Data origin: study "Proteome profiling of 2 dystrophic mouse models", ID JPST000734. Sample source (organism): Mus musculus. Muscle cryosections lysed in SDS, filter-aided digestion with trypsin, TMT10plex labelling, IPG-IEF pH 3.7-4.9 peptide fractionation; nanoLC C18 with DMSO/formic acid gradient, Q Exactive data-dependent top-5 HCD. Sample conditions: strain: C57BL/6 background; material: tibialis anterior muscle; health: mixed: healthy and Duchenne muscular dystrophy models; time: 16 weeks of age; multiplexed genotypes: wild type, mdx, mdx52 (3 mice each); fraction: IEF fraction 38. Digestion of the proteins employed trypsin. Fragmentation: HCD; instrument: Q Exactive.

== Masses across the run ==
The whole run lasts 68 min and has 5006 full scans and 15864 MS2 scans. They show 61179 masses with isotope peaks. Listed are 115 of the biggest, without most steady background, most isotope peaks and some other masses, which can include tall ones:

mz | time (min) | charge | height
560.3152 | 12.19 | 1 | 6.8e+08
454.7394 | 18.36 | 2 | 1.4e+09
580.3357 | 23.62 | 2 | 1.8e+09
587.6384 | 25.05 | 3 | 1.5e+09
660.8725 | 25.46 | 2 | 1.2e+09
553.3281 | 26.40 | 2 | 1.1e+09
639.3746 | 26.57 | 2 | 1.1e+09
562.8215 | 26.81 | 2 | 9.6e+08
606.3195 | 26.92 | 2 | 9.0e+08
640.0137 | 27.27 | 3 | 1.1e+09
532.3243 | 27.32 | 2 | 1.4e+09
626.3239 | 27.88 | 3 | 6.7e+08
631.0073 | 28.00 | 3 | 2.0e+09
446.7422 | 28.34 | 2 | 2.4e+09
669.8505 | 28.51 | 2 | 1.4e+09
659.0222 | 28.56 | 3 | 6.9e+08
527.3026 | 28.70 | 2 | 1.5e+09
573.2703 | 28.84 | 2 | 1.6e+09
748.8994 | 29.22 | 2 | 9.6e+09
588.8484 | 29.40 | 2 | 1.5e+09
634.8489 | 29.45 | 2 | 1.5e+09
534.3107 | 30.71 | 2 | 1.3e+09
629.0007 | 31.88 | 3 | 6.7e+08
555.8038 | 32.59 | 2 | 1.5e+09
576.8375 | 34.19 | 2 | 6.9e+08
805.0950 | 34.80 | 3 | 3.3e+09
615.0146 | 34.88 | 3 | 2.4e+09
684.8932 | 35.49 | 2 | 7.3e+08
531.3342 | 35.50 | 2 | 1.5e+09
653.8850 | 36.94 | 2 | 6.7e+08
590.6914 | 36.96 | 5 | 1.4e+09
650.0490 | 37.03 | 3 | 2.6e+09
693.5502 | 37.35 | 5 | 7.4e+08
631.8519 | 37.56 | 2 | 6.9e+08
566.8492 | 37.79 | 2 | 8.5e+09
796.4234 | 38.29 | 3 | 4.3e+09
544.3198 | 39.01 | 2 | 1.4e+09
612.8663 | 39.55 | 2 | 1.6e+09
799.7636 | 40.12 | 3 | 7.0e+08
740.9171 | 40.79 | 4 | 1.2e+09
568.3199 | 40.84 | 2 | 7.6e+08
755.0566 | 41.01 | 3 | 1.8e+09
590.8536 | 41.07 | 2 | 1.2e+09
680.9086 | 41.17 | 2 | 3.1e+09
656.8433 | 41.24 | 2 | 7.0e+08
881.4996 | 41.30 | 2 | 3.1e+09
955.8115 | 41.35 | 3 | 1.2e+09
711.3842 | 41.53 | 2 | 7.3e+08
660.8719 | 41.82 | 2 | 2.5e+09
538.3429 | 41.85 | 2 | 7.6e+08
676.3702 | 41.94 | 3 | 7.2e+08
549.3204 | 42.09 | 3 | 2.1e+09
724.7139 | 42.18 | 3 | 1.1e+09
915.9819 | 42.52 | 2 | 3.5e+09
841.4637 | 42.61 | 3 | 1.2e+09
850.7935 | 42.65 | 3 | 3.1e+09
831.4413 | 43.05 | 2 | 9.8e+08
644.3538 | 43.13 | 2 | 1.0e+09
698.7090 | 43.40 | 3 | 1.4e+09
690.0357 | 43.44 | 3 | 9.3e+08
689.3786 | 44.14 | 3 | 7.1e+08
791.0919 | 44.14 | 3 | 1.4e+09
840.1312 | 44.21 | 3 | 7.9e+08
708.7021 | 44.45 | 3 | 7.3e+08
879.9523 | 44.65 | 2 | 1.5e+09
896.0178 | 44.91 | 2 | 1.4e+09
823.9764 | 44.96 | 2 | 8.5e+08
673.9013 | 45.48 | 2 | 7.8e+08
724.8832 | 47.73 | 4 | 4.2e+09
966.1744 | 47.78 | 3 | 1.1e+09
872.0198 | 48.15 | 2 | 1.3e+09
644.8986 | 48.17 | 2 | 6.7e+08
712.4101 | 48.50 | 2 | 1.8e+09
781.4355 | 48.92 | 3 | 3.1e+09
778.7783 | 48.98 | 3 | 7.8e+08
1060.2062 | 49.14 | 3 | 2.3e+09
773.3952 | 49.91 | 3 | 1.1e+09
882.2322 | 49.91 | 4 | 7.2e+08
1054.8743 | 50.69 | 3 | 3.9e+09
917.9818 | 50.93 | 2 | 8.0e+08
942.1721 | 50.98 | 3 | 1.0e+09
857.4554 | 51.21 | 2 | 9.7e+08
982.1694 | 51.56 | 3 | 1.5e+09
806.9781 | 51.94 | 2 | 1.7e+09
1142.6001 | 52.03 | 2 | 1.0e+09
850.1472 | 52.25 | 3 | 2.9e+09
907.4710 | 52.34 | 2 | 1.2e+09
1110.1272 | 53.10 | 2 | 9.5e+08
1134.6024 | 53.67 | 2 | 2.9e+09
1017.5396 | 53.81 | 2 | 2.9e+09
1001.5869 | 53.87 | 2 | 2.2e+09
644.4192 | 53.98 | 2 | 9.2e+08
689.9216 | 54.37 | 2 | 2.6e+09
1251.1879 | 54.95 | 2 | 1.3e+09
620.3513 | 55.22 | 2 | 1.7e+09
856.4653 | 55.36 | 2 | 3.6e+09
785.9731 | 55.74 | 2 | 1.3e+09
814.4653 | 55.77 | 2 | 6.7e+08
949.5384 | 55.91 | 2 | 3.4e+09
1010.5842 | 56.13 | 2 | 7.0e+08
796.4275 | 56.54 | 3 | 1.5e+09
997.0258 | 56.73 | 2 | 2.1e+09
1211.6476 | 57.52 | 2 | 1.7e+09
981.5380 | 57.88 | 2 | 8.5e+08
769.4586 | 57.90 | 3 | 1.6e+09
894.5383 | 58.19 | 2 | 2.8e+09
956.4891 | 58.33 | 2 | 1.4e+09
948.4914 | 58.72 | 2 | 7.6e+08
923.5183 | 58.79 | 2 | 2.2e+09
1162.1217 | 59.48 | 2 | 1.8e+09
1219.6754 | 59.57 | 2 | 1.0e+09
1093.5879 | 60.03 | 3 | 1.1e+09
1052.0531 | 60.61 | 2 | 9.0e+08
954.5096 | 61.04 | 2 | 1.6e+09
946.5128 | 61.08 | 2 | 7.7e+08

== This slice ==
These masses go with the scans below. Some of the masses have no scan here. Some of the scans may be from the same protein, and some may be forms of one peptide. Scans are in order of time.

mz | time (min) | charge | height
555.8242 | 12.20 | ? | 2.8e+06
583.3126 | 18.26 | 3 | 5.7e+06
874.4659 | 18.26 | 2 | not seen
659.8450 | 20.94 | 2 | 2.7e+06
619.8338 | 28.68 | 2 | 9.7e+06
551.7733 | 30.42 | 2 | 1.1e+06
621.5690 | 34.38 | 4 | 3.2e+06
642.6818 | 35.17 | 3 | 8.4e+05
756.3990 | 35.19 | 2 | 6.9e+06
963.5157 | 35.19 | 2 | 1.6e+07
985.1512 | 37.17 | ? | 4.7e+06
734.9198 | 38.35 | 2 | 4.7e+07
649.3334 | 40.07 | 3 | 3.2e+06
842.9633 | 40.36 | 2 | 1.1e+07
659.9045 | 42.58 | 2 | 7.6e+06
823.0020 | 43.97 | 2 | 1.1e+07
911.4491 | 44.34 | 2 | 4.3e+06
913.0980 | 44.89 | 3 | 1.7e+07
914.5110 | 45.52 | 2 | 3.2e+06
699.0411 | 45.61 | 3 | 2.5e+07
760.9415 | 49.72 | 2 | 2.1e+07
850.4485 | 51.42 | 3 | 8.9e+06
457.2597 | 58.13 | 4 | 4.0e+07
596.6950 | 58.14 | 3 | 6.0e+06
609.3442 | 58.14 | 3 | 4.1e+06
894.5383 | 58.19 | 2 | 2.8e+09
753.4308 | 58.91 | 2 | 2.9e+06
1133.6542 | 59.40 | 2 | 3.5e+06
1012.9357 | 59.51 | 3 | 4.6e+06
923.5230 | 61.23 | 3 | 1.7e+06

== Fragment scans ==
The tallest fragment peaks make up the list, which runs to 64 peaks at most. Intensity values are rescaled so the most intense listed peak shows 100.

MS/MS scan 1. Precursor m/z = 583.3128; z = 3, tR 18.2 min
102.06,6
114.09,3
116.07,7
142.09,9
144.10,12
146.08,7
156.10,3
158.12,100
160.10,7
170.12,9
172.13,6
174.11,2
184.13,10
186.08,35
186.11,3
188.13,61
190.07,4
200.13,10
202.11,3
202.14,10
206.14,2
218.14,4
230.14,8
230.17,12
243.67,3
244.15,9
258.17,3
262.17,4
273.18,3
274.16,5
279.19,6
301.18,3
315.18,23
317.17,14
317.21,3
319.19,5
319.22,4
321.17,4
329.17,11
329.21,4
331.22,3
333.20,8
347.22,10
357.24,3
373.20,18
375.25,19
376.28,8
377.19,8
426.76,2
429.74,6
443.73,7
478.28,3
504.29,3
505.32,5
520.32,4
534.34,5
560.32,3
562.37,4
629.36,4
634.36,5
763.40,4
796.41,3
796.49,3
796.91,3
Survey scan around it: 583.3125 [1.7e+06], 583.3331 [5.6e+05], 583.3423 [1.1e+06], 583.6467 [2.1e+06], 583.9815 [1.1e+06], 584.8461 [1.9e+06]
Assignments: 315.18 -> b3++; 373.20 -> y4-H2O++; 230.17 -> whole tag; 376.28 -> y1; 443.73 -> b5++; 102.06 -> imm. E; 505.32 -> y2; 634.36 -> y3; 763.40 -> y4; 629.36 -> b3
Proposed sequence: (+229.16)-RQDQEVEEEK(+229.16) (fairly high)
Protein: Tubulin-specific chaperone C (Tbcc, Q8VCN9)

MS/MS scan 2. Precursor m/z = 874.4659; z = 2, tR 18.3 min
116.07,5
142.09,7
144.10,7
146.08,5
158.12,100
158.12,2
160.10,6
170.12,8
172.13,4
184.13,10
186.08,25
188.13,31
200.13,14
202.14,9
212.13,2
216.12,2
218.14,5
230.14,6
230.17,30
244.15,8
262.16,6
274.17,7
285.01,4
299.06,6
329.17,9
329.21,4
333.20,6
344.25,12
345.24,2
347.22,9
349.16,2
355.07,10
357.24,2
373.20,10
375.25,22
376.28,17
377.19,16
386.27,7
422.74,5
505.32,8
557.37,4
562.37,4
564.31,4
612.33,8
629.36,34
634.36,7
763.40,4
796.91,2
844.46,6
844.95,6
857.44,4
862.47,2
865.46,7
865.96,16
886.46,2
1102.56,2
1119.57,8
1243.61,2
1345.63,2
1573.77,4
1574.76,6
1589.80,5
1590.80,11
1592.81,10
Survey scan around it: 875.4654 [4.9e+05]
Same neutral mass as scan 1, in a different charge state and at about the same time. Recurring here: scan 1's b3, y1, y2, y3 and y4.
Assignments: 629.36 -> b3; 230.17 -> whole tag; 376.28 -> y1; 865.96 -> p-NH3++; 1119.57 -> y7; 612.33 -> b3-NH3; 505.32 -> y2; 386.27 -> b1; 634.36 -> y3; 865.46 -> p-H2O++; 844.46 -> y5-H2O; 763.40 -> y4; 1102.56 -> y7-NH3; 886.46 -> b5; 1345.63 -> y9-NH3; 1243.61 -> b8; 862.47 -> y5
Proposed sequence: (+229.16)-RQDQEVEEEK(+229.16) (high)
Protein: Tubulin-specific chaperone C (Tbcc, Q8VCN9)

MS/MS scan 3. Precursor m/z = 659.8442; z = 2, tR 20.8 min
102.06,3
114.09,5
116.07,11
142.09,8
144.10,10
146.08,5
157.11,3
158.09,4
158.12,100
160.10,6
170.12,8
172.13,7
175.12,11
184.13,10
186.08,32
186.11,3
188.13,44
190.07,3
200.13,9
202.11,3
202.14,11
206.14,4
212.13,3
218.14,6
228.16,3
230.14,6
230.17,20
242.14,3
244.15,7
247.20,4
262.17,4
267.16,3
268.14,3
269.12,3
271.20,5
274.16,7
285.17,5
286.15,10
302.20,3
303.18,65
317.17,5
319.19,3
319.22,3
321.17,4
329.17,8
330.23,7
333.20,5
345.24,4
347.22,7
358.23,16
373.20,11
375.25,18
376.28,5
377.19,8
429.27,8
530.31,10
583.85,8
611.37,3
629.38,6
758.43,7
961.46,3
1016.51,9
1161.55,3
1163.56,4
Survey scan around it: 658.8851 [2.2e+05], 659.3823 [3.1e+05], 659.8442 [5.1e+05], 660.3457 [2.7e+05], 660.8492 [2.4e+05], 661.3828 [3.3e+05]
Assignments: 303.18 -> y2; 230.17 -> whole tag; 358.23 -> b1; 175.12 -> y1; 286.15 -> y2-NH3; 530.31 -> b3; 1016.51 -> b7; 429.27 -> b2; 330.23 -> a1; 758.43 -> b5; 629.38 -> b4; 285.17 -> y2-H2O; 158.09 -> y1-NH3; 611.37 -> b4-H2O; 102.06 -> imm. E; 157.11 -> y1-H2O; 961.46 -> y8
Proposed sequence: (+229.16)-QATVEE(+14.02)DQR (medium); else (+229.16)-QATVEED(+14.02)QR (very low)
Protein: Titin (Ttn, A2ASS6)

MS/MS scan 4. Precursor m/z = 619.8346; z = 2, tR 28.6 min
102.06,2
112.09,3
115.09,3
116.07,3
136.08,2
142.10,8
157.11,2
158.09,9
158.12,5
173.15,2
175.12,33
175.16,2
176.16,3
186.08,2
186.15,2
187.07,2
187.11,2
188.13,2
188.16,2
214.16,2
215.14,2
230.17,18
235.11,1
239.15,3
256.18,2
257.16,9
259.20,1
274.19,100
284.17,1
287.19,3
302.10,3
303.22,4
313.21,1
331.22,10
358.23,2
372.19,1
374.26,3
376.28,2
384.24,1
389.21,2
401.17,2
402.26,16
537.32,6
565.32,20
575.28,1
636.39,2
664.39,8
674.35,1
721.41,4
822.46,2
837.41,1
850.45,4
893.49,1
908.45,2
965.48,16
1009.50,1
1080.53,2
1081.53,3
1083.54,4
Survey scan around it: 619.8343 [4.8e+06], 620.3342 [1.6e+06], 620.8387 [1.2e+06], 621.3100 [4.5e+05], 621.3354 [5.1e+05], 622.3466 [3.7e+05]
Assignments: 274.19 -> y2; 175.12 -> y1; 565.32 -> b3; 230.17 -> whole tag; 402.26 -> b2; 965.48 -> b7; 331.22 -> b1; 158.09 -> y1-NH3; 257.16 -> y2-NH3; 664.39 -> b4; 537.32 -> a3; 303.22 -> a1; 721.41 -> b5; 850.45 -> b6; 374.26 -> a2; 112.09 -> imm. R-NH3; 302.10 -> int. GEN(+0.98); 636.39 -> a4; 187.07 -> int. GE; 136.08 -> imm. Y; 389.21 -> y3; 908.45 -> y8; 157.11 -> y1-H2O; 256.18 -> y2-H2O; 822.46 -> a6; 102.06 -> imm. E; 401.17 -> int. VGEN(+0.98); 384.24 -> b2-H2O; 674.35 -> y6; 575.28 -> y5; 837.41 -> y7; 235.11 -> int. AY; 372.19 -> y3-NH3
Proposed sequence: (+229.16)-TAYVGEN(+0.98)VR (high)
Protein: Titin (Ttn, A2ASS6)

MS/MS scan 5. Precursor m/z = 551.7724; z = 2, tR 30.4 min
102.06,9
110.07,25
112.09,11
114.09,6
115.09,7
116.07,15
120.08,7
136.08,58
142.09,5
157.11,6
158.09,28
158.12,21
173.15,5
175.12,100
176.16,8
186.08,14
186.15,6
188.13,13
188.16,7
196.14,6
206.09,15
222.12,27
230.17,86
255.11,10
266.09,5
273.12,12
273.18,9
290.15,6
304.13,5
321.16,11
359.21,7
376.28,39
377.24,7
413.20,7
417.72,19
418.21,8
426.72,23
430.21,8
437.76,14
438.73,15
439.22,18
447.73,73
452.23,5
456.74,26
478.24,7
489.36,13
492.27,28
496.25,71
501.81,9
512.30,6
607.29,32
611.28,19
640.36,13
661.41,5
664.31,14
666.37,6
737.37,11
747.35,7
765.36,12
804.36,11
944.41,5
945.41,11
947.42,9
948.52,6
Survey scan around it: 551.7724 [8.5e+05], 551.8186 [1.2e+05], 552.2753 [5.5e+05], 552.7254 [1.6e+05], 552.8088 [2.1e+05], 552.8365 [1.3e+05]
Assignments: 175.12 -> y1; 230.17 -> whole tag; 496.25 -> y4; 136.08 -> imm. Y; 607.29 -> b3; 492.27 -> b2; 158.09 -> y1-NH3; 611.28 -> y5; 664.31 -> b4; 765.36 -> b5; 321.16 -> y2-NH3; 737.37 -> a5; 112.09 -> imm. R-NH3; 120.08 -> imm. F; 747.35 -> b5-H2O; 478.24 -> y4-H2O; 377.24 -> b1; 157.11 -> y1-H2O
Proposed sequence: (+229.16)-FDDGTYR (high)
Protein: Titin (Ttn, A2ASS6)

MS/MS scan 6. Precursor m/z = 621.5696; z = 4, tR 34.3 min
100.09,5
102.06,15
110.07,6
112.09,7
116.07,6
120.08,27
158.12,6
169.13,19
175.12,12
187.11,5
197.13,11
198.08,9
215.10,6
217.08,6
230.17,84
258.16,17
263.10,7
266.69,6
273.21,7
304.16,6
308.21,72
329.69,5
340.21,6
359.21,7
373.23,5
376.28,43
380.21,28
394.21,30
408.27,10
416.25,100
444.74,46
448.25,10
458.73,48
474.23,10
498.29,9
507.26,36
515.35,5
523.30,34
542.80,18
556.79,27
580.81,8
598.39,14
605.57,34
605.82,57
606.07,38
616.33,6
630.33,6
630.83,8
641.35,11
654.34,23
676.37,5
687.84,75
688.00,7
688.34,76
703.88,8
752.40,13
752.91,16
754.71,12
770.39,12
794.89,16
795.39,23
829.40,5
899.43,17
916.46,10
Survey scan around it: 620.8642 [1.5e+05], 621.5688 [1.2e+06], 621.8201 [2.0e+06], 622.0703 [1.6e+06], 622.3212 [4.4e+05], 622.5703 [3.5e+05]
Assignments: 416.25 -> y5-CH4SO++; 230.17 -> whole tag; 688.34 -> b9++ 13C; 687.84 -> b9++; 308.21 -> y3-CH4SO++; 605.82 -> p-CH4SO++++ 13C; 458.73 -> b5++; 376.28 -> y1; 606.07 -> p-CH4SO++++ 13C2; 507.26 -> b6++; 605.57 -> p-CH4SO++++; 394.21 -> b4++; 120.08 -> imm. F; 556.79 -> b7++; 795.39 -> b11++ 13C; 899.43 -> b5-NH3; 258.16 -> b2++; 794.89 -> b11++; 102.06 -> imm. E; 770.39 -> b4-NH3; 641.35 -> b3-NH3; 916.46 -> b5; 448.25 -> y5++; 498.29 -> b2-NH3; 630.83 -> b8++ 13C; 359.21 -> b1; 112.09 -> imm. R-NH3; 340.21 -> y3++; 266.69 -> y2++; 630.33 -> b8++; 329.69 -> b3++; 829.40 -> b12-H2O++; 515.35 -> y2-NH3
Proposed sequence: (+229.16)-ERE(+14.02)EEPVFDVDSEM(+15.99)RK(+229.16) (fairly high)
Protein: Titin (Ttn, A2ASS6)

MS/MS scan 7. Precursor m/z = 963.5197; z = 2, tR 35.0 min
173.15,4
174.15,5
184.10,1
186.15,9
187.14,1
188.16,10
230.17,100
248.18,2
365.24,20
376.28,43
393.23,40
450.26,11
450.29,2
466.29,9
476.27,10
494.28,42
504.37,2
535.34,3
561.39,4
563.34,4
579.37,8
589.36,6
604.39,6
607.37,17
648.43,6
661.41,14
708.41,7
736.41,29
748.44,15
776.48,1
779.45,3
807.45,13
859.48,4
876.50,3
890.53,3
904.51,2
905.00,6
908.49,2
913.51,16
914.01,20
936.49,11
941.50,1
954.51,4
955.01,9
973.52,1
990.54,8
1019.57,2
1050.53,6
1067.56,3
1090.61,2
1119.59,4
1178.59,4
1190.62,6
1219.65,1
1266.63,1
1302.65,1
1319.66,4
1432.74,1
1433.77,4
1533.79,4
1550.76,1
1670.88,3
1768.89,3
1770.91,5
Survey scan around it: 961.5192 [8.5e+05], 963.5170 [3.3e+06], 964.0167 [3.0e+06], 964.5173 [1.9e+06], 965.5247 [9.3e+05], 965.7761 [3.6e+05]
Assignments: 230.17 -> whole tag; 376.28 -> y1; 494.28 -> b2; 393.23 -> b1; 736.41 -> b4; 365.24 -> a1; 607.37 -> b3; 748.44 -> y4; 661.41 -> y3; 807.45 -> b5; 936.49 -> b6; 476.27 -> b2-H2O; 466.29 -> a2; 955.01 -> p-NH3++; 579.37 -> a3; 990.54 -> y6; 708.41 -> a4; 589.36 -> b3-H2O; 604.39 -> y2; 1190.62 -> y8; 1050.53 -> b7; 859.48 -> y5-NH3; 1119.59 -> y7; 1319.66 -> y9; 954.51 -> p-H2O++; 1533.79 -> y11; 1178.59 -> b8; 779.45 -> a5; 876.50 -> y5; 908.49 -> a6; 1550.76 -> b11; 973.52 -> y6-NH3; 1432.74 -> y10; 1302.65 -> y9-NH3
Proposed sequence: (+229.16)-YTIEAENQSGK(+100.02)K(+229.16) (fairly high)
Protein: Titin (Ttn, A2ASS6)

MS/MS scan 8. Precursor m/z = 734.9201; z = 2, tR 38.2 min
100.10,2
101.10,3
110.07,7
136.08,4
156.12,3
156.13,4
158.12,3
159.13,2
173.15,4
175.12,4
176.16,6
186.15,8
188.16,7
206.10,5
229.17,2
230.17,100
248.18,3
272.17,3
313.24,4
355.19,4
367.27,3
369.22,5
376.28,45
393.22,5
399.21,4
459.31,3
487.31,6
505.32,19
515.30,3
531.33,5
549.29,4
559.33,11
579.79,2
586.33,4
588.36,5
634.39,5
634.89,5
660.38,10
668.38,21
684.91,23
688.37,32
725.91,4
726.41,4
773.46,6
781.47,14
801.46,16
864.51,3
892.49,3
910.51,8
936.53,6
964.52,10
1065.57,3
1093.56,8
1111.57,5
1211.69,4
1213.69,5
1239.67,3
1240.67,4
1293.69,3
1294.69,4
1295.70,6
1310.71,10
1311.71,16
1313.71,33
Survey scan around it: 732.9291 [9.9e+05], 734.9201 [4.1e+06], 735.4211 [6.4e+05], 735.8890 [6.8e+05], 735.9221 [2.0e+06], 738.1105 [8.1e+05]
Assignments: 230.17 -> whole tag; 376.28 -> y1; 688.37 -> b3; 668.38 -> y3; 505.32 -> y2; 801.46 -> b4; 781.47 -> y4; 559.33 -> b2; 964.52 -> b5; 660.38 -> a3; 1093.56 -> b6; 910.51 -> y5; 487.31 -> y2-H2O; 773.46 -> a4; 936.53 -> a5; 531.33 -> a2; 726.41 -> p-H2O++ 13C; 136.08 -> imm. Y; 725.91 -> p-H2O++; 1065.57 -> a6; 892.49 -> y5-H2O
Proposed sequence: (+229.16)-TK(+100.02)ELYEK(+229.16) (fairly high)
Protein: Titin (Ttn, A2ASS6)

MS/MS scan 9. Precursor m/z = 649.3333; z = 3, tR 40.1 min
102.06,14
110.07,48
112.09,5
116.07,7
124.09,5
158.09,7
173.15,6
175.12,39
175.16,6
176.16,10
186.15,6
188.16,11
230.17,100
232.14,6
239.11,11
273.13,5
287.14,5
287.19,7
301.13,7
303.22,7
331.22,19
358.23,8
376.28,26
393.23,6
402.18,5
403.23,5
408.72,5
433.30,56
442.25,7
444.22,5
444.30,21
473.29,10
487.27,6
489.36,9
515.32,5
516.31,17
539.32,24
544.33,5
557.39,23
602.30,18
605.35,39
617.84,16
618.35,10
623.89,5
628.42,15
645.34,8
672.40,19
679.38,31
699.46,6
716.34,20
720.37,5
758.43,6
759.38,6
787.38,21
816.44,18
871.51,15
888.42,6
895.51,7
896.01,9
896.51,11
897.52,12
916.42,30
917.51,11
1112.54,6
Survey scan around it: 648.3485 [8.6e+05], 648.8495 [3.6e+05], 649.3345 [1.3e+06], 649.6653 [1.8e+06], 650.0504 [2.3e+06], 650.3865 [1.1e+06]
Assignments: 230.17 -> whole tag; 110.07 -> imm. H; 175.12 -> y1; 679.38 -> y5; 916.42 -> b7; 787.38 -> b6; 716.34 -> b5; 602.30 -> b3; 816.44 -> y6; 516.31 -> y4; 102.06 -> imm. E; 358.23 -> b1; 158.09 -> y1-NH3; 487.27 -> b2; 759.38 -> a6; 1112.54 -> b9-H2O; 888.42 -> a7; 408.72 -> y6++; 112.09 -> imm. R-NH3; 287.14 -> y2-NH3; 402.18 -> int. THY; 403.23 -> y3
Proposed sequence: (+229.16)-QEDGGAEITHYIVER (high)
Protein: Titin (Ttn, A2ASS6)

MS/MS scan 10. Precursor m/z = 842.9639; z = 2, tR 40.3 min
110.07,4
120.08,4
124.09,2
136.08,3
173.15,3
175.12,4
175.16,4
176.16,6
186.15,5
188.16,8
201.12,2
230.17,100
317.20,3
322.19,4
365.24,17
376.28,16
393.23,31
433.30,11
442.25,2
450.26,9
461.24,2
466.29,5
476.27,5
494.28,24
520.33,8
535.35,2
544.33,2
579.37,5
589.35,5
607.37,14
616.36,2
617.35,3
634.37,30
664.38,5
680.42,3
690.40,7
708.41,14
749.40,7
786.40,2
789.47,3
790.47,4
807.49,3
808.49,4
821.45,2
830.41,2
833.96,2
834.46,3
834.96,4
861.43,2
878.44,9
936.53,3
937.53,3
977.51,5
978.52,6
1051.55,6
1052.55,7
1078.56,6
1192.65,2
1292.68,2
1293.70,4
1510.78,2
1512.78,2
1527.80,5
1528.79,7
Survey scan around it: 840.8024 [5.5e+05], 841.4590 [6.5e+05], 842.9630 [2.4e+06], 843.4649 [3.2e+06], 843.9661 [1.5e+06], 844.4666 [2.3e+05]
Assignments: 230.17 -> whole tag; 393.23 -> b1; 634.37 -> y4; 494.28 -> b2; 365.24 -> a1; 376.28 -> y1; 708.41 -> b4; 607.37 -> b3; 433.30 -> y2; 878.44 -> y6; 520.33 -> y3; 749.40 -> y5; 1052.55 -> b7 13C; 690.40 -> b4-H2O; 1078.56 -> y8; 1051.55 -> b7; 978.52 -> y7 13C; 476.27 -> b2-H2O; 589.35 -> b3-H2O; 977.51 -> y7; 466.29 -> a2; 579.37 -> a3; 834.96 -> p-H2O++ 13C2; 789.47 -> b5-H2O; 937.53 -> b6 13C; 807.49 -> b5; 680.42 -> a4; 617.35 -> y4-NH3; 936.53 -> b6; 136.08 -> imm. Y; 834.46 -> p-H2O++ 13C; 833.96 -> p-H2O++; 201.12 -> int. TV; 616.36 -> y4-H2O; 1292.68 -> y10
Proposed sequence: (+229.16)-YTLTVEN(+0.98)NSGK(+229.16) (high)
Protein: Titin (Ttn, A2ASS6)

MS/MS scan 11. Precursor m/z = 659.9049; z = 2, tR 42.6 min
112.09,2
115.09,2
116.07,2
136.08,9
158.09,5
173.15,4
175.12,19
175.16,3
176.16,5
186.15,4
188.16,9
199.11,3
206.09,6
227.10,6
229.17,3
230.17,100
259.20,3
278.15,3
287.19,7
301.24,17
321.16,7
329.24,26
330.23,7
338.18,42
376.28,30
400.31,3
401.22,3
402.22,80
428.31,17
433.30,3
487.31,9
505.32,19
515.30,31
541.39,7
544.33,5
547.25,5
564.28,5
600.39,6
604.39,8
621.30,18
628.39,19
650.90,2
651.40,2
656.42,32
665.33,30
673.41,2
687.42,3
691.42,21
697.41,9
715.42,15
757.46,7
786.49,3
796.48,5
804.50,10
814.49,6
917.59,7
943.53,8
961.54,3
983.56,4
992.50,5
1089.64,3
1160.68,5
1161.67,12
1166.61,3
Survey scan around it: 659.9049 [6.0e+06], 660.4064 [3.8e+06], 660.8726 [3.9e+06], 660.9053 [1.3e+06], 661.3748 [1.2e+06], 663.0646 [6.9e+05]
Assignments: 230.17 -> whole tag; 402.22 -> b2; 515.30 -> b3; 376.28 -> y1; 691.42 -> y4; 628.39 -> b4; 505.32 -> y2; 715.42 -> b5; 804.50 -> y5; 697.41 -> b5-H2O; 487.31 -> a3; 604.39 -> y3; 943.53 -> b7; 287.19 -> b1; 917.59 -> y6; 600.39 -> a4; 814.49 -> b6; 796.48 -> b6-H2O; 786.49 -> y5-H2O; 259.20 -> a1; 687.42 -> a5; 651.40 -> p-H2O++ 13C; 650.90 -> p-H2O++; 673.41 -> y4-H2O
Proposed sequence: (+229.16)-GDIISVEK(+229.16) (high)
Protein: Integrin-linked kinase-associated serine/threonine phosphatase 2C (Ilkap, Q8R0F6)
Apparently also in the isolation window: (+229.16)-VVLDTPEYR/2 at m/z 660.87, with 175.12 -> y1; 338.18 -> y2; 428.31 -> b2; 541.39 -> b3; 564.28 -> y4; 656.42 -> b4; 665.33 -> y5; 757.46 -> b5; 983.56 -> b7; 992.50 -> y8

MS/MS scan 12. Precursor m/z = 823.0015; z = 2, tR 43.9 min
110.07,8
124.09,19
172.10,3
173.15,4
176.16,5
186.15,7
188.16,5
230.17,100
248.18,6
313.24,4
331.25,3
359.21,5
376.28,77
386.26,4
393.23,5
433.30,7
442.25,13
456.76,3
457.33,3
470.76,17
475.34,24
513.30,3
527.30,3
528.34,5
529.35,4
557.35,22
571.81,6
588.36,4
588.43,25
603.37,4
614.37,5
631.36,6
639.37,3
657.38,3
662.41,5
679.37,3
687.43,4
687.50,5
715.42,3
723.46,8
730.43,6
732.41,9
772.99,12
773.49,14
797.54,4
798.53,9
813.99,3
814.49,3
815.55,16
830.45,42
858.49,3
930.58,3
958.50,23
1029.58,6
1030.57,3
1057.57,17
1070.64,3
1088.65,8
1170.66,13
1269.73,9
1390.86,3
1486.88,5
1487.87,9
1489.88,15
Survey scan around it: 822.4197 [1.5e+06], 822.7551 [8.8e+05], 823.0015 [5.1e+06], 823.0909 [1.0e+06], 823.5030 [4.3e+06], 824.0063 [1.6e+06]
Assignments: 230.17 -> whole tag; 376.28 -> y1; 830.45 -> b5; 588.43 -> y3; 475.34 -> y2; 958.50 -> b6; 557.35 -> b2; 1057.57 -> b7; 815.55 -> y5; 1170.66 -> b8; 798.53 -> y5-NH3; 1269.73 -> b9; 1088.65 -> y8; 1029.58 -> a7; 614.37 -> b3; 687.50 -> y4; 529.35 -> a2; 687.43 -> a4; 715.42 -> b4; 814.49 -> p-NH3++; 1070.64 -> y8-H2O; 930.58 -> y6; 457.33 -> y2-H2O; 813.99 -> p-H2O++
Proposed sequence: (+229.16)-VK(+100.02)GTDQVLVK(+229.16) (fairly high)
Protein: Titin (Ttn, A2ASS6)

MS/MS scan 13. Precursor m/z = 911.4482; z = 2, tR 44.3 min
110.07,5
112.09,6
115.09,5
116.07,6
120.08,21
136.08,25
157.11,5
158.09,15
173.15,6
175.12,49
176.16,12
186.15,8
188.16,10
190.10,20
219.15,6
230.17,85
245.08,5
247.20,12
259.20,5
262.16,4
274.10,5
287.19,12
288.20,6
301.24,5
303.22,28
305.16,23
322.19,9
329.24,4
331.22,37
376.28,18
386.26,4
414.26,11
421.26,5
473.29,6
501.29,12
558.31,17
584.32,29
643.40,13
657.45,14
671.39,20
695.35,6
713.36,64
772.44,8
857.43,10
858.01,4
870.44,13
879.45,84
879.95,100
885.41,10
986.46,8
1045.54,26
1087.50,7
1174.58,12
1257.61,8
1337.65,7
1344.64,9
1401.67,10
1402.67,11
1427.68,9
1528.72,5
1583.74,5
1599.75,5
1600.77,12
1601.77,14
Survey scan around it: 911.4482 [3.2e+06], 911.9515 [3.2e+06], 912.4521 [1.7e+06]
Assignments: 879.95 -> p-CH4SO++ 13C; 230.17 -> whole tag; 879.45 -> p-CH4SO++; 713.36 -> y5; 175.12 -> y1; 331.22 -> b1; 584.32 -> y4; 303.22 -> a1; 1045.54 -> b9-CH4SO; 136.08 -> imm. Y; 305.16 -> y2-NH3; 120.08 -> imm. F; 671.39 -> b5-CH4SO; 558.31 -> b4-CH4SO; 158.09 -> y1-NH3; 1174.58 -> b10-CH4SO; 501.29 -> b3-CH4SO; 414.26 -> b2-CH4SO; 885.41 -> y7; 1427.68 -> y13-CH4SO; 322.19 -> y2; 1344.64 -> y12; 1257.61 -> y11; 772.44 -> b6-CH4SO; 986.46 -> y8; 1337.65 -> b11-CH4SO; 1087.50 -> y9; 695.35 -> y5-H2O; 112.09 -> imm. R-NH3; 274.10 -> int. TGD; 421.26 -> y3; 157.11 -> y1-H2O
Proposed sequence: (+229.16)-TM(+15.99)SGLTTGDEYVFR (high)
Protein: Titin (Ttn, A2ASS6)

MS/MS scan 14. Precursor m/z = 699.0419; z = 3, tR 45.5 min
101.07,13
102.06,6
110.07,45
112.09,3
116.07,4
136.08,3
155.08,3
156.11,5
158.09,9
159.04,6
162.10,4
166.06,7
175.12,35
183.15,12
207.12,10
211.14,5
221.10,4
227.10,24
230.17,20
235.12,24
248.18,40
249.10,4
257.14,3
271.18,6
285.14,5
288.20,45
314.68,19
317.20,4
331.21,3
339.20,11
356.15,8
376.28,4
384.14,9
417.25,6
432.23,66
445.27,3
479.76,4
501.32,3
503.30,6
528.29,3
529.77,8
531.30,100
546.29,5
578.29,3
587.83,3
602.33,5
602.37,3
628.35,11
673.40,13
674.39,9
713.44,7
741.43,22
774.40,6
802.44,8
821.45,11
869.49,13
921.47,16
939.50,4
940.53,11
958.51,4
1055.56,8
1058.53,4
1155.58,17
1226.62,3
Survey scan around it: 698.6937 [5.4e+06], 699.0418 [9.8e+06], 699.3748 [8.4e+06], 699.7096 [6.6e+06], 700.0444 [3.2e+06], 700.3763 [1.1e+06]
Assignments: 531.30 -> b3; 432.23 -> b2; 288.20 -> y2; 110.07 -> imm. H; 175.12 -> y1; 235.12 -> int. PH; 741.43 -> b5; 230.17 -> whole tag; 1155.58 -> y8; 921.47 -> y6; 101.07 -> imm. Q; 869.49 -> b6; 183.15 -> int. PI-CO; 628.35 -> b4; 339.20 -> int. PIQ; 940.53 -> b7; 207.12 -> int. PH-CO; 158.09 -> y1-NH3; 529.77 -> y7++; 713.44 -> a5; 503.30 -> a3; 271.18 -> y2-NH3; 774.40 -> y5; 417.25 -> y3; 102.06 -> imm. E; 211.14 -> int. PI; 285.14 -> int. HF; 546.29 -> y4; 1058.53 -> y7; 317.20 -> b1; 587.83 -> b9++; 1226.62 -> y9; 112.09 -> imm. R-NH3; 578.29 -> y8++; 257.14 -> int. HF-CO
Proposed sequence: (+229.16)-SDVPIQAPHFK(+100.02)EELR (fairly high)
Protein: Titin (Ttn, A2ASS6)

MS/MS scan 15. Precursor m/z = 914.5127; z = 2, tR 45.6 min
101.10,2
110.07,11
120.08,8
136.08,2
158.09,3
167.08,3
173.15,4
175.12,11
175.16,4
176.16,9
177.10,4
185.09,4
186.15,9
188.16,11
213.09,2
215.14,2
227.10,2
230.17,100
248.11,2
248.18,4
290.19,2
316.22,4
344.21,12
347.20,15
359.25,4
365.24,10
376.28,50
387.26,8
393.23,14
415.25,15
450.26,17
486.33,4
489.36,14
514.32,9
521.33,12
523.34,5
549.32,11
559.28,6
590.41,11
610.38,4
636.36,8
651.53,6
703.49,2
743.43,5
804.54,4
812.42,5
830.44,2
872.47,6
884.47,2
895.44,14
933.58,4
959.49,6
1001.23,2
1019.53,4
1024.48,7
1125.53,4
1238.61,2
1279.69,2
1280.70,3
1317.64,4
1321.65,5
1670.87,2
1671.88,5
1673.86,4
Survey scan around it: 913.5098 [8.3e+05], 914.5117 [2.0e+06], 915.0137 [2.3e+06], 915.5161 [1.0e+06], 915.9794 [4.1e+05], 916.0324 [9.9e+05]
Assignments: 230.17 -> whole tag; 376.28 -> y1; 450.26 -> b2; 393.23 -> b1; 489.36 -> y2; 895.44 -> b7; 521.33 -> a3; 549.32 -> b3; 590.41 -> y3; 365.24 -> a1; 636.36 -> b4; 1024.48 -> b8; 1321.65 -> b11-H2O; 804.54 -> y5; 933.58 -> y6; 1125.53 -> b9; 359.25 -> y1-NH3; 1279.69 -> y10; 136.08 -> imm. Y; 703.49 -> y4; 1238.61 -> b10
Proposed sequence: (+229.16)-YGVSGSDQ(+0.98)TLTIK(+229.16) (high)
Protein: Titin (Ttn, A2ASS6)

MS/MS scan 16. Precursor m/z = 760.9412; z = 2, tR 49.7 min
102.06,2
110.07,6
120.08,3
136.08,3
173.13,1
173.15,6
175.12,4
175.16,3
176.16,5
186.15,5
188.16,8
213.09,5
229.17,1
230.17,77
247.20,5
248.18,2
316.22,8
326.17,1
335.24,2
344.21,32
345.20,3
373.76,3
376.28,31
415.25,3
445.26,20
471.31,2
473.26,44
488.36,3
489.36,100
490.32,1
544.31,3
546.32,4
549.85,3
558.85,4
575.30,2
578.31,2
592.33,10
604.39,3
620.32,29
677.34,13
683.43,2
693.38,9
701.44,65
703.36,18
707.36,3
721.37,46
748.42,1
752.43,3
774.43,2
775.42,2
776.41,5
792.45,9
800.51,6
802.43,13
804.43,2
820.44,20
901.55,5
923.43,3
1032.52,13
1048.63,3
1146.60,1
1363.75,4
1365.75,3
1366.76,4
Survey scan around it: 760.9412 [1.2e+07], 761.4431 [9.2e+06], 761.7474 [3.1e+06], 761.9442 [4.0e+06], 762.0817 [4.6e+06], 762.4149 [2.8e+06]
Assignments: 489.36 -> y2; 230.17 -> whole tag; 701.44 -> y4; 721.37 -> b4; 473.26 -> b2; 344.21 -> b1; 376.28 -> y1; 620.32 -> b3; 820.44 -> b5; 445.26 -> a2; 703.36 -> b4-H2O; 802.43 -> b5-H2O; 1032.52 -> b7; 592.33 -> a3; 693.38 -> a4; 792.45 -> a5; 316.22 -> a1; 800.51 -> y5; 901.55 -> y6; 213.09 -> int. PD; 1048.63 -> y7; 604.39 -> y3; 120.08 -> imm. F; 752.43 -> p-NH3++; 102.06 -> imm. E; 683.43 -> y4-H2O; 326.17 -> int. PDL
Proposed sequence: (+229.16)-NEFTVPDLK(+229.16) (high)
Protein: Titin (Ttn, A2ASS6)

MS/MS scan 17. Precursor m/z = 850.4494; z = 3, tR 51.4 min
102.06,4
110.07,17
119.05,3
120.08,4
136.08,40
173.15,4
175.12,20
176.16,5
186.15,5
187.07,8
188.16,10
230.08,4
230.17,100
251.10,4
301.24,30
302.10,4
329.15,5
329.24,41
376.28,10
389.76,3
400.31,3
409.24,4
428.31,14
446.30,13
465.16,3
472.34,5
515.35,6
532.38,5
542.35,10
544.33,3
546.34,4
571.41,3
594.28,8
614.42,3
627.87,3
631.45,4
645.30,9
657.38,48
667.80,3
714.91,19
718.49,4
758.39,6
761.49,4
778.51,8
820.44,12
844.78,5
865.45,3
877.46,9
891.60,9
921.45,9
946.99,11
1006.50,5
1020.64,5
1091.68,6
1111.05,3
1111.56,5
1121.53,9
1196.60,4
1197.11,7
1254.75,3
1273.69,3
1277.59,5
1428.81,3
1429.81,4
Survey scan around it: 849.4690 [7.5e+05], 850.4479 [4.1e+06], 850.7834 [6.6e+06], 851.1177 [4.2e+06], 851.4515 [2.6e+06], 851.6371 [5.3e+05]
Assignments: 230.17 -> whole tag; 657.38 -> b4; 329.24 -> b1; 136.08 -> imm. Y; 301.24 -> a1; 714.91 -> y11++; 428.31 -> b2; 446.30 -> y6++; 820.44 -> b5; 946.99 -> y15++; 542.35 -> b3; 1121.53 -> b8; 877.46 -> b6; 891.60 -> y6; 778.51 -> y5; 187.07 -> int. GE; 515.35 -> y3-NH3; 1091.68 -> y8; 1006.50 -> b7; 1020.64 -> y7; 844.78 -> p-NH3+++; 532.38 -> y3; 329.15 -> int. VND; 1277.59 -> b10-H2O; 1111.56 -> y18++ 13C; 120.08 -> imm. F; 546.34 -> y8++; 631.45 -> y4; 761.49 -> y5-NH3; 302.10 -> int. GED; 1429.81 -> y11 13C; 102.06 -> imm. E; 251.10 -> int. SY; 230.08 -> int. ND; 614.42 -> y4-NH3; 389.76 -> y5++; 1428.81 -> y11; 627.87 -> y9++; 400.31 -> a2; 1111.05 -> y18++; 1254.75 -> y9; 865.45 -> y14++; 465.16 -> int. DYGE
Proposed sequence: (+229.16)-VVNDYGEDSSYAELFVK(+229.16)GV (high)
Protein: Titin (Ttn, A2ASS6)

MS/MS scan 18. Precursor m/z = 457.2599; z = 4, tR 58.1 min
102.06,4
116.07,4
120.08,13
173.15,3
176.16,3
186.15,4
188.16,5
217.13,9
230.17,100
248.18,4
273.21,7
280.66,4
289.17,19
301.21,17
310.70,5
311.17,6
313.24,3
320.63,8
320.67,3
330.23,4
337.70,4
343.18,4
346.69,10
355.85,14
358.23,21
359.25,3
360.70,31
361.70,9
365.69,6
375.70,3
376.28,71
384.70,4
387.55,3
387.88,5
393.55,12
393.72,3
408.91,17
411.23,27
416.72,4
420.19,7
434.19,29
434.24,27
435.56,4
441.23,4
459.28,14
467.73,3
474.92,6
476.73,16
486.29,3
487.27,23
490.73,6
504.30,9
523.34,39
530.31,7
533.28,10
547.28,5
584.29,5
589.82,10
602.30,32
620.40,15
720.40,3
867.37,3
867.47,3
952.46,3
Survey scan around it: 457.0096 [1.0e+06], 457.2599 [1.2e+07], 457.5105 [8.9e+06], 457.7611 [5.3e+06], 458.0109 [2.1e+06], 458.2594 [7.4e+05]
Assignments: 230.17 -> whole tag; 376.28 -> y1; 523.34 -> y2; 487.27 -> b3; 358.23 -> b2; 301.21 -> b1; 620.40 -> y3; 459.28 -> a3; 120.08 -> imm. F; 273.21 -> a1; 310.70 -> y3++; 102.06 -> imm. E; 330.23 -> a2; 867.37 -> b6; 359.25 -> y1-NH3
Proposed sequence: (+229.16)-AGEDVQLLIPFK(+229.16) + a calcium ion in place of two protons (+37.947 Da) (site open) (fairly high)
Protein: Titin (Ttn, A2ASS6)

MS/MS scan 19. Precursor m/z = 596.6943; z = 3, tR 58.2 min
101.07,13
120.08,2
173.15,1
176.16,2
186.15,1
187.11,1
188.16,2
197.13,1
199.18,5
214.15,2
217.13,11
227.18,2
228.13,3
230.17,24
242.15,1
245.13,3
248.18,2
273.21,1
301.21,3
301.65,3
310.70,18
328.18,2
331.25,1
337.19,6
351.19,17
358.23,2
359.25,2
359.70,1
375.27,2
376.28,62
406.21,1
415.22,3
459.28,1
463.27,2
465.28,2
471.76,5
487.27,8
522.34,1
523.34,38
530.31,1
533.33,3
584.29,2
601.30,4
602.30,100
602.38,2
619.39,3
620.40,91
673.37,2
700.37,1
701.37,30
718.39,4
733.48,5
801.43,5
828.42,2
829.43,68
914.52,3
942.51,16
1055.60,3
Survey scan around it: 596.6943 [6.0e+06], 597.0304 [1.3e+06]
Compared with scan 18, the neutral mass is about 37.95 Da lighter. Recurring here: that scan's b1, b2, b3, y1, y2, y3 and y3++. Moved by the same mass: scan 18's b6 to 829.43.
Assignments: 602.30 -> b4; 620.40 -> y3; 829.43 -> b6; 376.28 -> y1; 523.34 -> y2; 701.37 -> b5; 230.17 -> whole tag; 310.70 -> y3++; 942.51 -> b7; 101.07 -> imm. Q; 217.13 -> int. PF-CO; 487.27 -> b3; 733.48 -> y4; 801.43 -> a6; 199.18 -> int. LL-CO; 228.13 -> int. VQ; 1055.60 -> b8; 301.21 -> b1; 914.52 -> a7; 245.13 -> int. PF; 120.08 -> imm. F; 227.18 -> int. LL; 359.25 -> y1-NH3; 584.29 -> b4-H2O; 673.37 -> a5; 602.38 -> y3-H2O; 214.15 -> int. QL-CO; 358.23 -> b2; 242.15 -> int. QL; 273.21 -> a1; 459.28 -> a3
Proposed sequence: (+229.16)-AGEDVQLLIPFK(+229.16) (high)
Protein: Titin (Ttn, A2ASS6)

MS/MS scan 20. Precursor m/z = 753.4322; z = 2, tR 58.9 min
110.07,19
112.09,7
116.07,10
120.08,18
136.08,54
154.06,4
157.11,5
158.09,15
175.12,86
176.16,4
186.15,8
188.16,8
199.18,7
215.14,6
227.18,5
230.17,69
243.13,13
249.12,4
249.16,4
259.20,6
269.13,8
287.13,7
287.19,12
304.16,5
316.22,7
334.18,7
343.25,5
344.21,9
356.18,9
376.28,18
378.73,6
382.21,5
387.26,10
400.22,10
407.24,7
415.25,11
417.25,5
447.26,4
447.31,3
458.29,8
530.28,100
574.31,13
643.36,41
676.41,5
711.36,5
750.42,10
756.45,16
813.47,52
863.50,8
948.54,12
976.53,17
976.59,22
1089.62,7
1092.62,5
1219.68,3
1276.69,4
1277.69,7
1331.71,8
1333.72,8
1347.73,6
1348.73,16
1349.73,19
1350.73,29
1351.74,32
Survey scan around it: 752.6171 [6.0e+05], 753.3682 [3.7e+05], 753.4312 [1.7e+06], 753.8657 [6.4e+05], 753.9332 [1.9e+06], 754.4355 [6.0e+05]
Assignments: 530.28 -> b4; 175.12 -> y1; 230.17 -> whole tag; 136.08 -> imm. Y; 813.47 -> b7; 643.36 -> b5; 976.59 -> y8; 976.53 -> b8; 756.45 -> b6; 158.09 -> y1-NH3; 243.13 -> int. LE; 948.54 -> a8; 287.19 -> b1; 415.25 -> b3; 750.42 -> y6; 387.26 -> a3; 400.22 -> y3-NH3; 344.21 -> b2; 863.50 -> y7; 1089.62 -> b9; 334.18 -> int. LGY; 199.18 -> int. IL-CO; 316.22 -> a2; 112.09 -> imm. R-NH3; 287.13 -> y2-NH3; 215.14 -> int. LE-CO; 259.20 -> a1; 304.16 -> y2; 417.25 -> y3; 157.11 -> y1-H2O; 227.18 -> int. IL; 447.26 -> int. ILGY; 1219.68 -> y11
Proposed sequence: (+229.16)-GGADILGYILER (high)
Protein: Titin (Ttn, A2ASS6)

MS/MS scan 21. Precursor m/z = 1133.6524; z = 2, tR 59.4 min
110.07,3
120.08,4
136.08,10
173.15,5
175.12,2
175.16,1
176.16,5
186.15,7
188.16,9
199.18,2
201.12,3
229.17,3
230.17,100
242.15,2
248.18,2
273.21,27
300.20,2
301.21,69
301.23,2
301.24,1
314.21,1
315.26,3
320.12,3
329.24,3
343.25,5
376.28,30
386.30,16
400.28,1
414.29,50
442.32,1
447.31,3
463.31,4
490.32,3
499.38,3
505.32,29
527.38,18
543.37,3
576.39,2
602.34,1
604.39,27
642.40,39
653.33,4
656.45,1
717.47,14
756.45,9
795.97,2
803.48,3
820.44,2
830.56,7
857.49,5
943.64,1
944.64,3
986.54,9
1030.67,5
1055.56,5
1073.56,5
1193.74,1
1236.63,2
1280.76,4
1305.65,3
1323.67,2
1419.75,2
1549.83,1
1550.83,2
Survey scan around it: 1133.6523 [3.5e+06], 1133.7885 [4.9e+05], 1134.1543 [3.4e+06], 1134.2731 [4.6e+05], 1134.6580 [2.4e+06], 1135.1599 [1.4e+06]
Assignments: -
Proposed sequence: no peptide assigned

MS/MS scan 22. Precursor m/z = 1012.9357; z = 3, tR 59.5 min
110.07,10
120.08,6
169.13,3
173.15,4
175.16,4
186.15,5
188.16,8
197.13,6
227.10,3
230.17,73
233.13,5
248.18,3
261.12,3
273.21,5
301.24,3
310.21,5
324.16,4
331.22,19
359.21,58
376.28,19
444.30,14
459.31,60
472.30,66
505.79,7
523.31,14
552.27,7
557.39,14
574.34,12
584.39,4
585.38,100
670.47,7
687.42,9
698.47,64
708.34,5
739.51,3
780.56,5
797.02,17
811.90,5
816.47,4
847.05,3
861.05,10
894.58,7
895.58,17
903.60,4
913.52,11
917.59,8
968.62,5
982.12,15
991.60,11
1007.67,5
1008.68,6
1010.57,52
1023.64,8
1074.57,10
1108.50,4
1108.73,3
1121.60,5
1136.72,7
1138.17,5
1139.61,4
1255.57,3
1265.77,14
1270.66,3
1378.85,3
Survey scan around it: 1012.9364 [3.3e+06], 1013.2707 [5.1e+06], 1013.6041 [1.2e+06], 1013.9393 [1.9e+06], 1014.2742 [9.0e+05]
Assignments: 585.38 -> b3; 230.17 -> whole tag; 472.30 -> b2; 698.47 -> b4; 459.31 -> y2-CH4SO; 359.21 -> b1; 1010.57 -> y7-CH4SO; 376.28 -> y1; 331.22 -> a1; 895.58 -> int. PVLIK(+229.16)D; 797.02 -> b10++; 982.12 -> b13++; 557.39 -> a3; 444.30 -> a2; 523.31 -> y2; 574.34 -> y3-CH4SO; 991.60 -> p-CH4SO+++; 913.52 -> y6-CH4SO; 1074.57 -> y7; 861.05 -> b11++; 687.42 -> y4-CH4SO; 917.59 -> b12++; 552.27 -> int. PPEID; 894.58 -> b6; 670.47 -> a4; 197.13 -> int. PV; 1008.68 -> b7 13C; 310.21 -> int. LPV; 780.56 -> int. PVLIK(+229.16); 1007.67 -> b7; 324.16 -> int. EPP; 816.47 -> y5-CH4SO; 1139.61 -> y8-CH4SO; 227.10 -> int. EP; 739.51 -> b9++; 169.13 -> int. PV-CO
Proposed sequence: (+229.16)-ELLLPVLIK(+229.16)DQLEPPEIDM(+15.99)K(+229.16) (high)
Protein: Titin (Ttn, A2ASS6)

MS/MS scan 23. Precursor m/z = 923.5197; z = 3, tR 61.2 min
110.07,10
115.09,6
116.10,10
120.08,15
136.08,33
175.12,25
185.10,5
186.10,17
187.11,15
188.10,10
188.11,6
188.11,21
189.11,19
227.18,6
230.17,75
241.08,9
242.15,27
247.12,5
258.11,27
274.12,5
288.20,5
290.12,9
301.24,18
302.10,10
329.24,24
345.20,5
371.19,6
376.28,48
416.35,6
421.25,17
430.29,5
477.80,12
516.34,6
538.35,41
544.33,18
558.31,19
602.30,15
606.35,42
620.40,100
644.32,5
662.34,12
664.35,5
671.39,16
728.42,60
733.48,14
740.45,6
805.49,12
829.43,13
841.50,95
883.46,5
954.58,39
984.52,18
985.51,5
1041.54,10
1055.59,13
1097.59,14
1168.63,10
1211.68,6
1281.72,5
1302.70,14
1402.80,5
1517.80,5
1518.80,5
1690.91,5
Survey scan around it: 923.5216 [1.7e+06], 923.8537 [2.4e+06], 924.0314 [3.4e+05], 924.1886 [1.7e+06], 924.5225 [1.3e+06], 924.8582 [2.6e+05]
Assignments: 841.50 -> b6; 230.17 -> whole tag; 728.42 -> b5; 538.35 -> y4; 954.58 -> b7; 136.08 -> imm. Y; 175.12 -> y1; 558.31 -> b3; 984.52 -> y8; 671.39 -> b4; 1097.59 -> y9; 110.07 -> imm. H; 1168.63 -> y10; 371.19 -> int. QEL; 1211.68 -> b9; 883.46 -> y7; 288.20 -> y2; 1281.72 -> y11
Proposed sequence: (+229.16)-AQELGLLQEYLLALTTEDHLLR (high)
Protein: Zinc finger ZZ-type and EF-hand domain-containing protein 1 (Zzef1, Q5SSH7)

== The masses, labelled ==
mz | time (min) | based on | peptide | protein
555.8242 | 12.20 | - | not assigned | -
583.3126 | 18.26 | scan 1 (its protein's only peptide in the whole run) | (+229.16)-RQDQEVEEEK(+229.16) | Tbcc (rests on one peptide)
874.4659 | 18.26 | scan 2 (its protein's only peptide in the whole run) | (+229.16)-RQDQEVEEEK(+229.16) | Tbcc (rests on one peptide)
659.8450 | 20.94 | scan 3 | (+229.16)-QATVEE(+14.02)DQR (site uncertain) | Ttn
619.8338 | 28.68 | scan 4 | (+229.16)-TAYVGEN(+0.98)VR | Ttn
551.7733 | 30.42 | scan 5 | (+229.16)-FDDGTYR | Ttn
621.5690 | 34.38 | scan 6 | (+229.16)-ERE(+14.02)EEPVFDVDSEM(+15.99)RK(+229.16) | Ttn
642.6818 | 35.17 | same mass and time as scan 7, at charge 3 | (+229.16)-YTIEAENQSGK(+100.02)K(+229.16) | Ttn
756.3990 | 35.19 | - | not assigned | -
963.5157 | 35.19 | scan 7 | (+229.16)-YTIEAENQSGK(+100.02)K(+229.16) | Ttn
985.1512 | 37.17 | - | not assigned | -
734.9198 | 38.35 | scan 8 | (+229.16)-TK(+100.02)ELYEK(+229.16) | Ttn
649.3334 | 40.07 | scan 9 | (+229.16)-QEDGGAEITHYIVER | Ttn
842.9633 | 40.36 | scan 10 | (+229.16)-YTLTVEN(+0.98)NSGK(+229.16) | Ttn
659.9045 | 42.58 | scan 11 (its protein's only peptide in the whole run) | (+229.16)-GDIISVEK(+229.16) | Ilkap (rests on one peptide)
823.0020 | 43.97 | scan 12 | (+229.16)-VK(+100.02)GTDQVLVK(+229.16) | Ttn
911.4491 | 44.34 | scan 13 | (+229.16)-TM(+15.99)SGLTTGDEYVFR | Ttn
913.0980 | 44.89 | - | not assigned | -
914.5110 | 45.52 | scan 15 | (+229.16)-YGVSGSDQ(+0.98)TLTIK(+229.16) | Ttn
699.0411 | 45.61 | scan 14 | (+229.16)-SDVPIQAPHFK(+100.02)EELR | Ttn
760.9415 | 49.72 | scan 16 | (+229.16)-NEFTVPDLK(+229.16) | Ttn
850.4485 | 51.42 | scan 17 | (+229.16)-VVNDYGEDSSYAELFVK(+229.16)GV | Ttn
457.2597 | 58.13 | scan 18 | (+229.16)-AGEDVQLLIPFK(+229.16) and a calcium ion in place of two protons (+37.947 Da), position not fixed by the fragments | Ttn
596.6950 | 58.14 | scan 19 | (+229.16)-AGEDVQLLIPFK(+229.16) | Ttn
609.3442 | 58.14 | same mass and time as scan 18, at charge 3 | (+229.16)-AGEDVQLLIPFK(+229.16) plus a calcium ion in place of two protons (+37.947 Da), site not determined | Ttn
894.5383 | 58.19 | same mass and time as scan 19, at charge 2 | (+229.16)-AGEDVQLLIPFK(+229.16) | Ttn
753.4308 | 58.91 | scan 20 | (+229.16)-GGADILGYILER | Ttn
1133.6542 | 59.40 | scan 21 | not assigned | -
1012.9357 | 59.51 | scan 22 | (+229.16)-ELLLPVLIK(+229.16)DQLEPPEIDM(+15.99)K(+229.16) | Ttn
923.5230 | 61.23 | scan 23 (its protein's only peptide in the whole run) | (+229.16)-AQELGLLQEYLLALTTEDHLLR | Zzef1 (rests on one peptide)

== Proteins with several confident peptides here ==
- Scans 3, 4, 5, 6, 7, 8, 9, 10, 12, 13, 14, 15, 16, 17, 18, 19, 20 and 22: 17 peptides of Titin (Ttn, A2ASS6). These scans cover residues 27932-27945, 27968-27983, 28249-28268, 29074-29085, 30215-30225, 30954-30968, 31189-31197, 31304-31315, 32045-32056, 32710-32724, 33033-33039, 33073-33082, 33423-33429, 33432-33450, 33488-33496, 33770-33778 and 34874-34886 of its 35213 residues.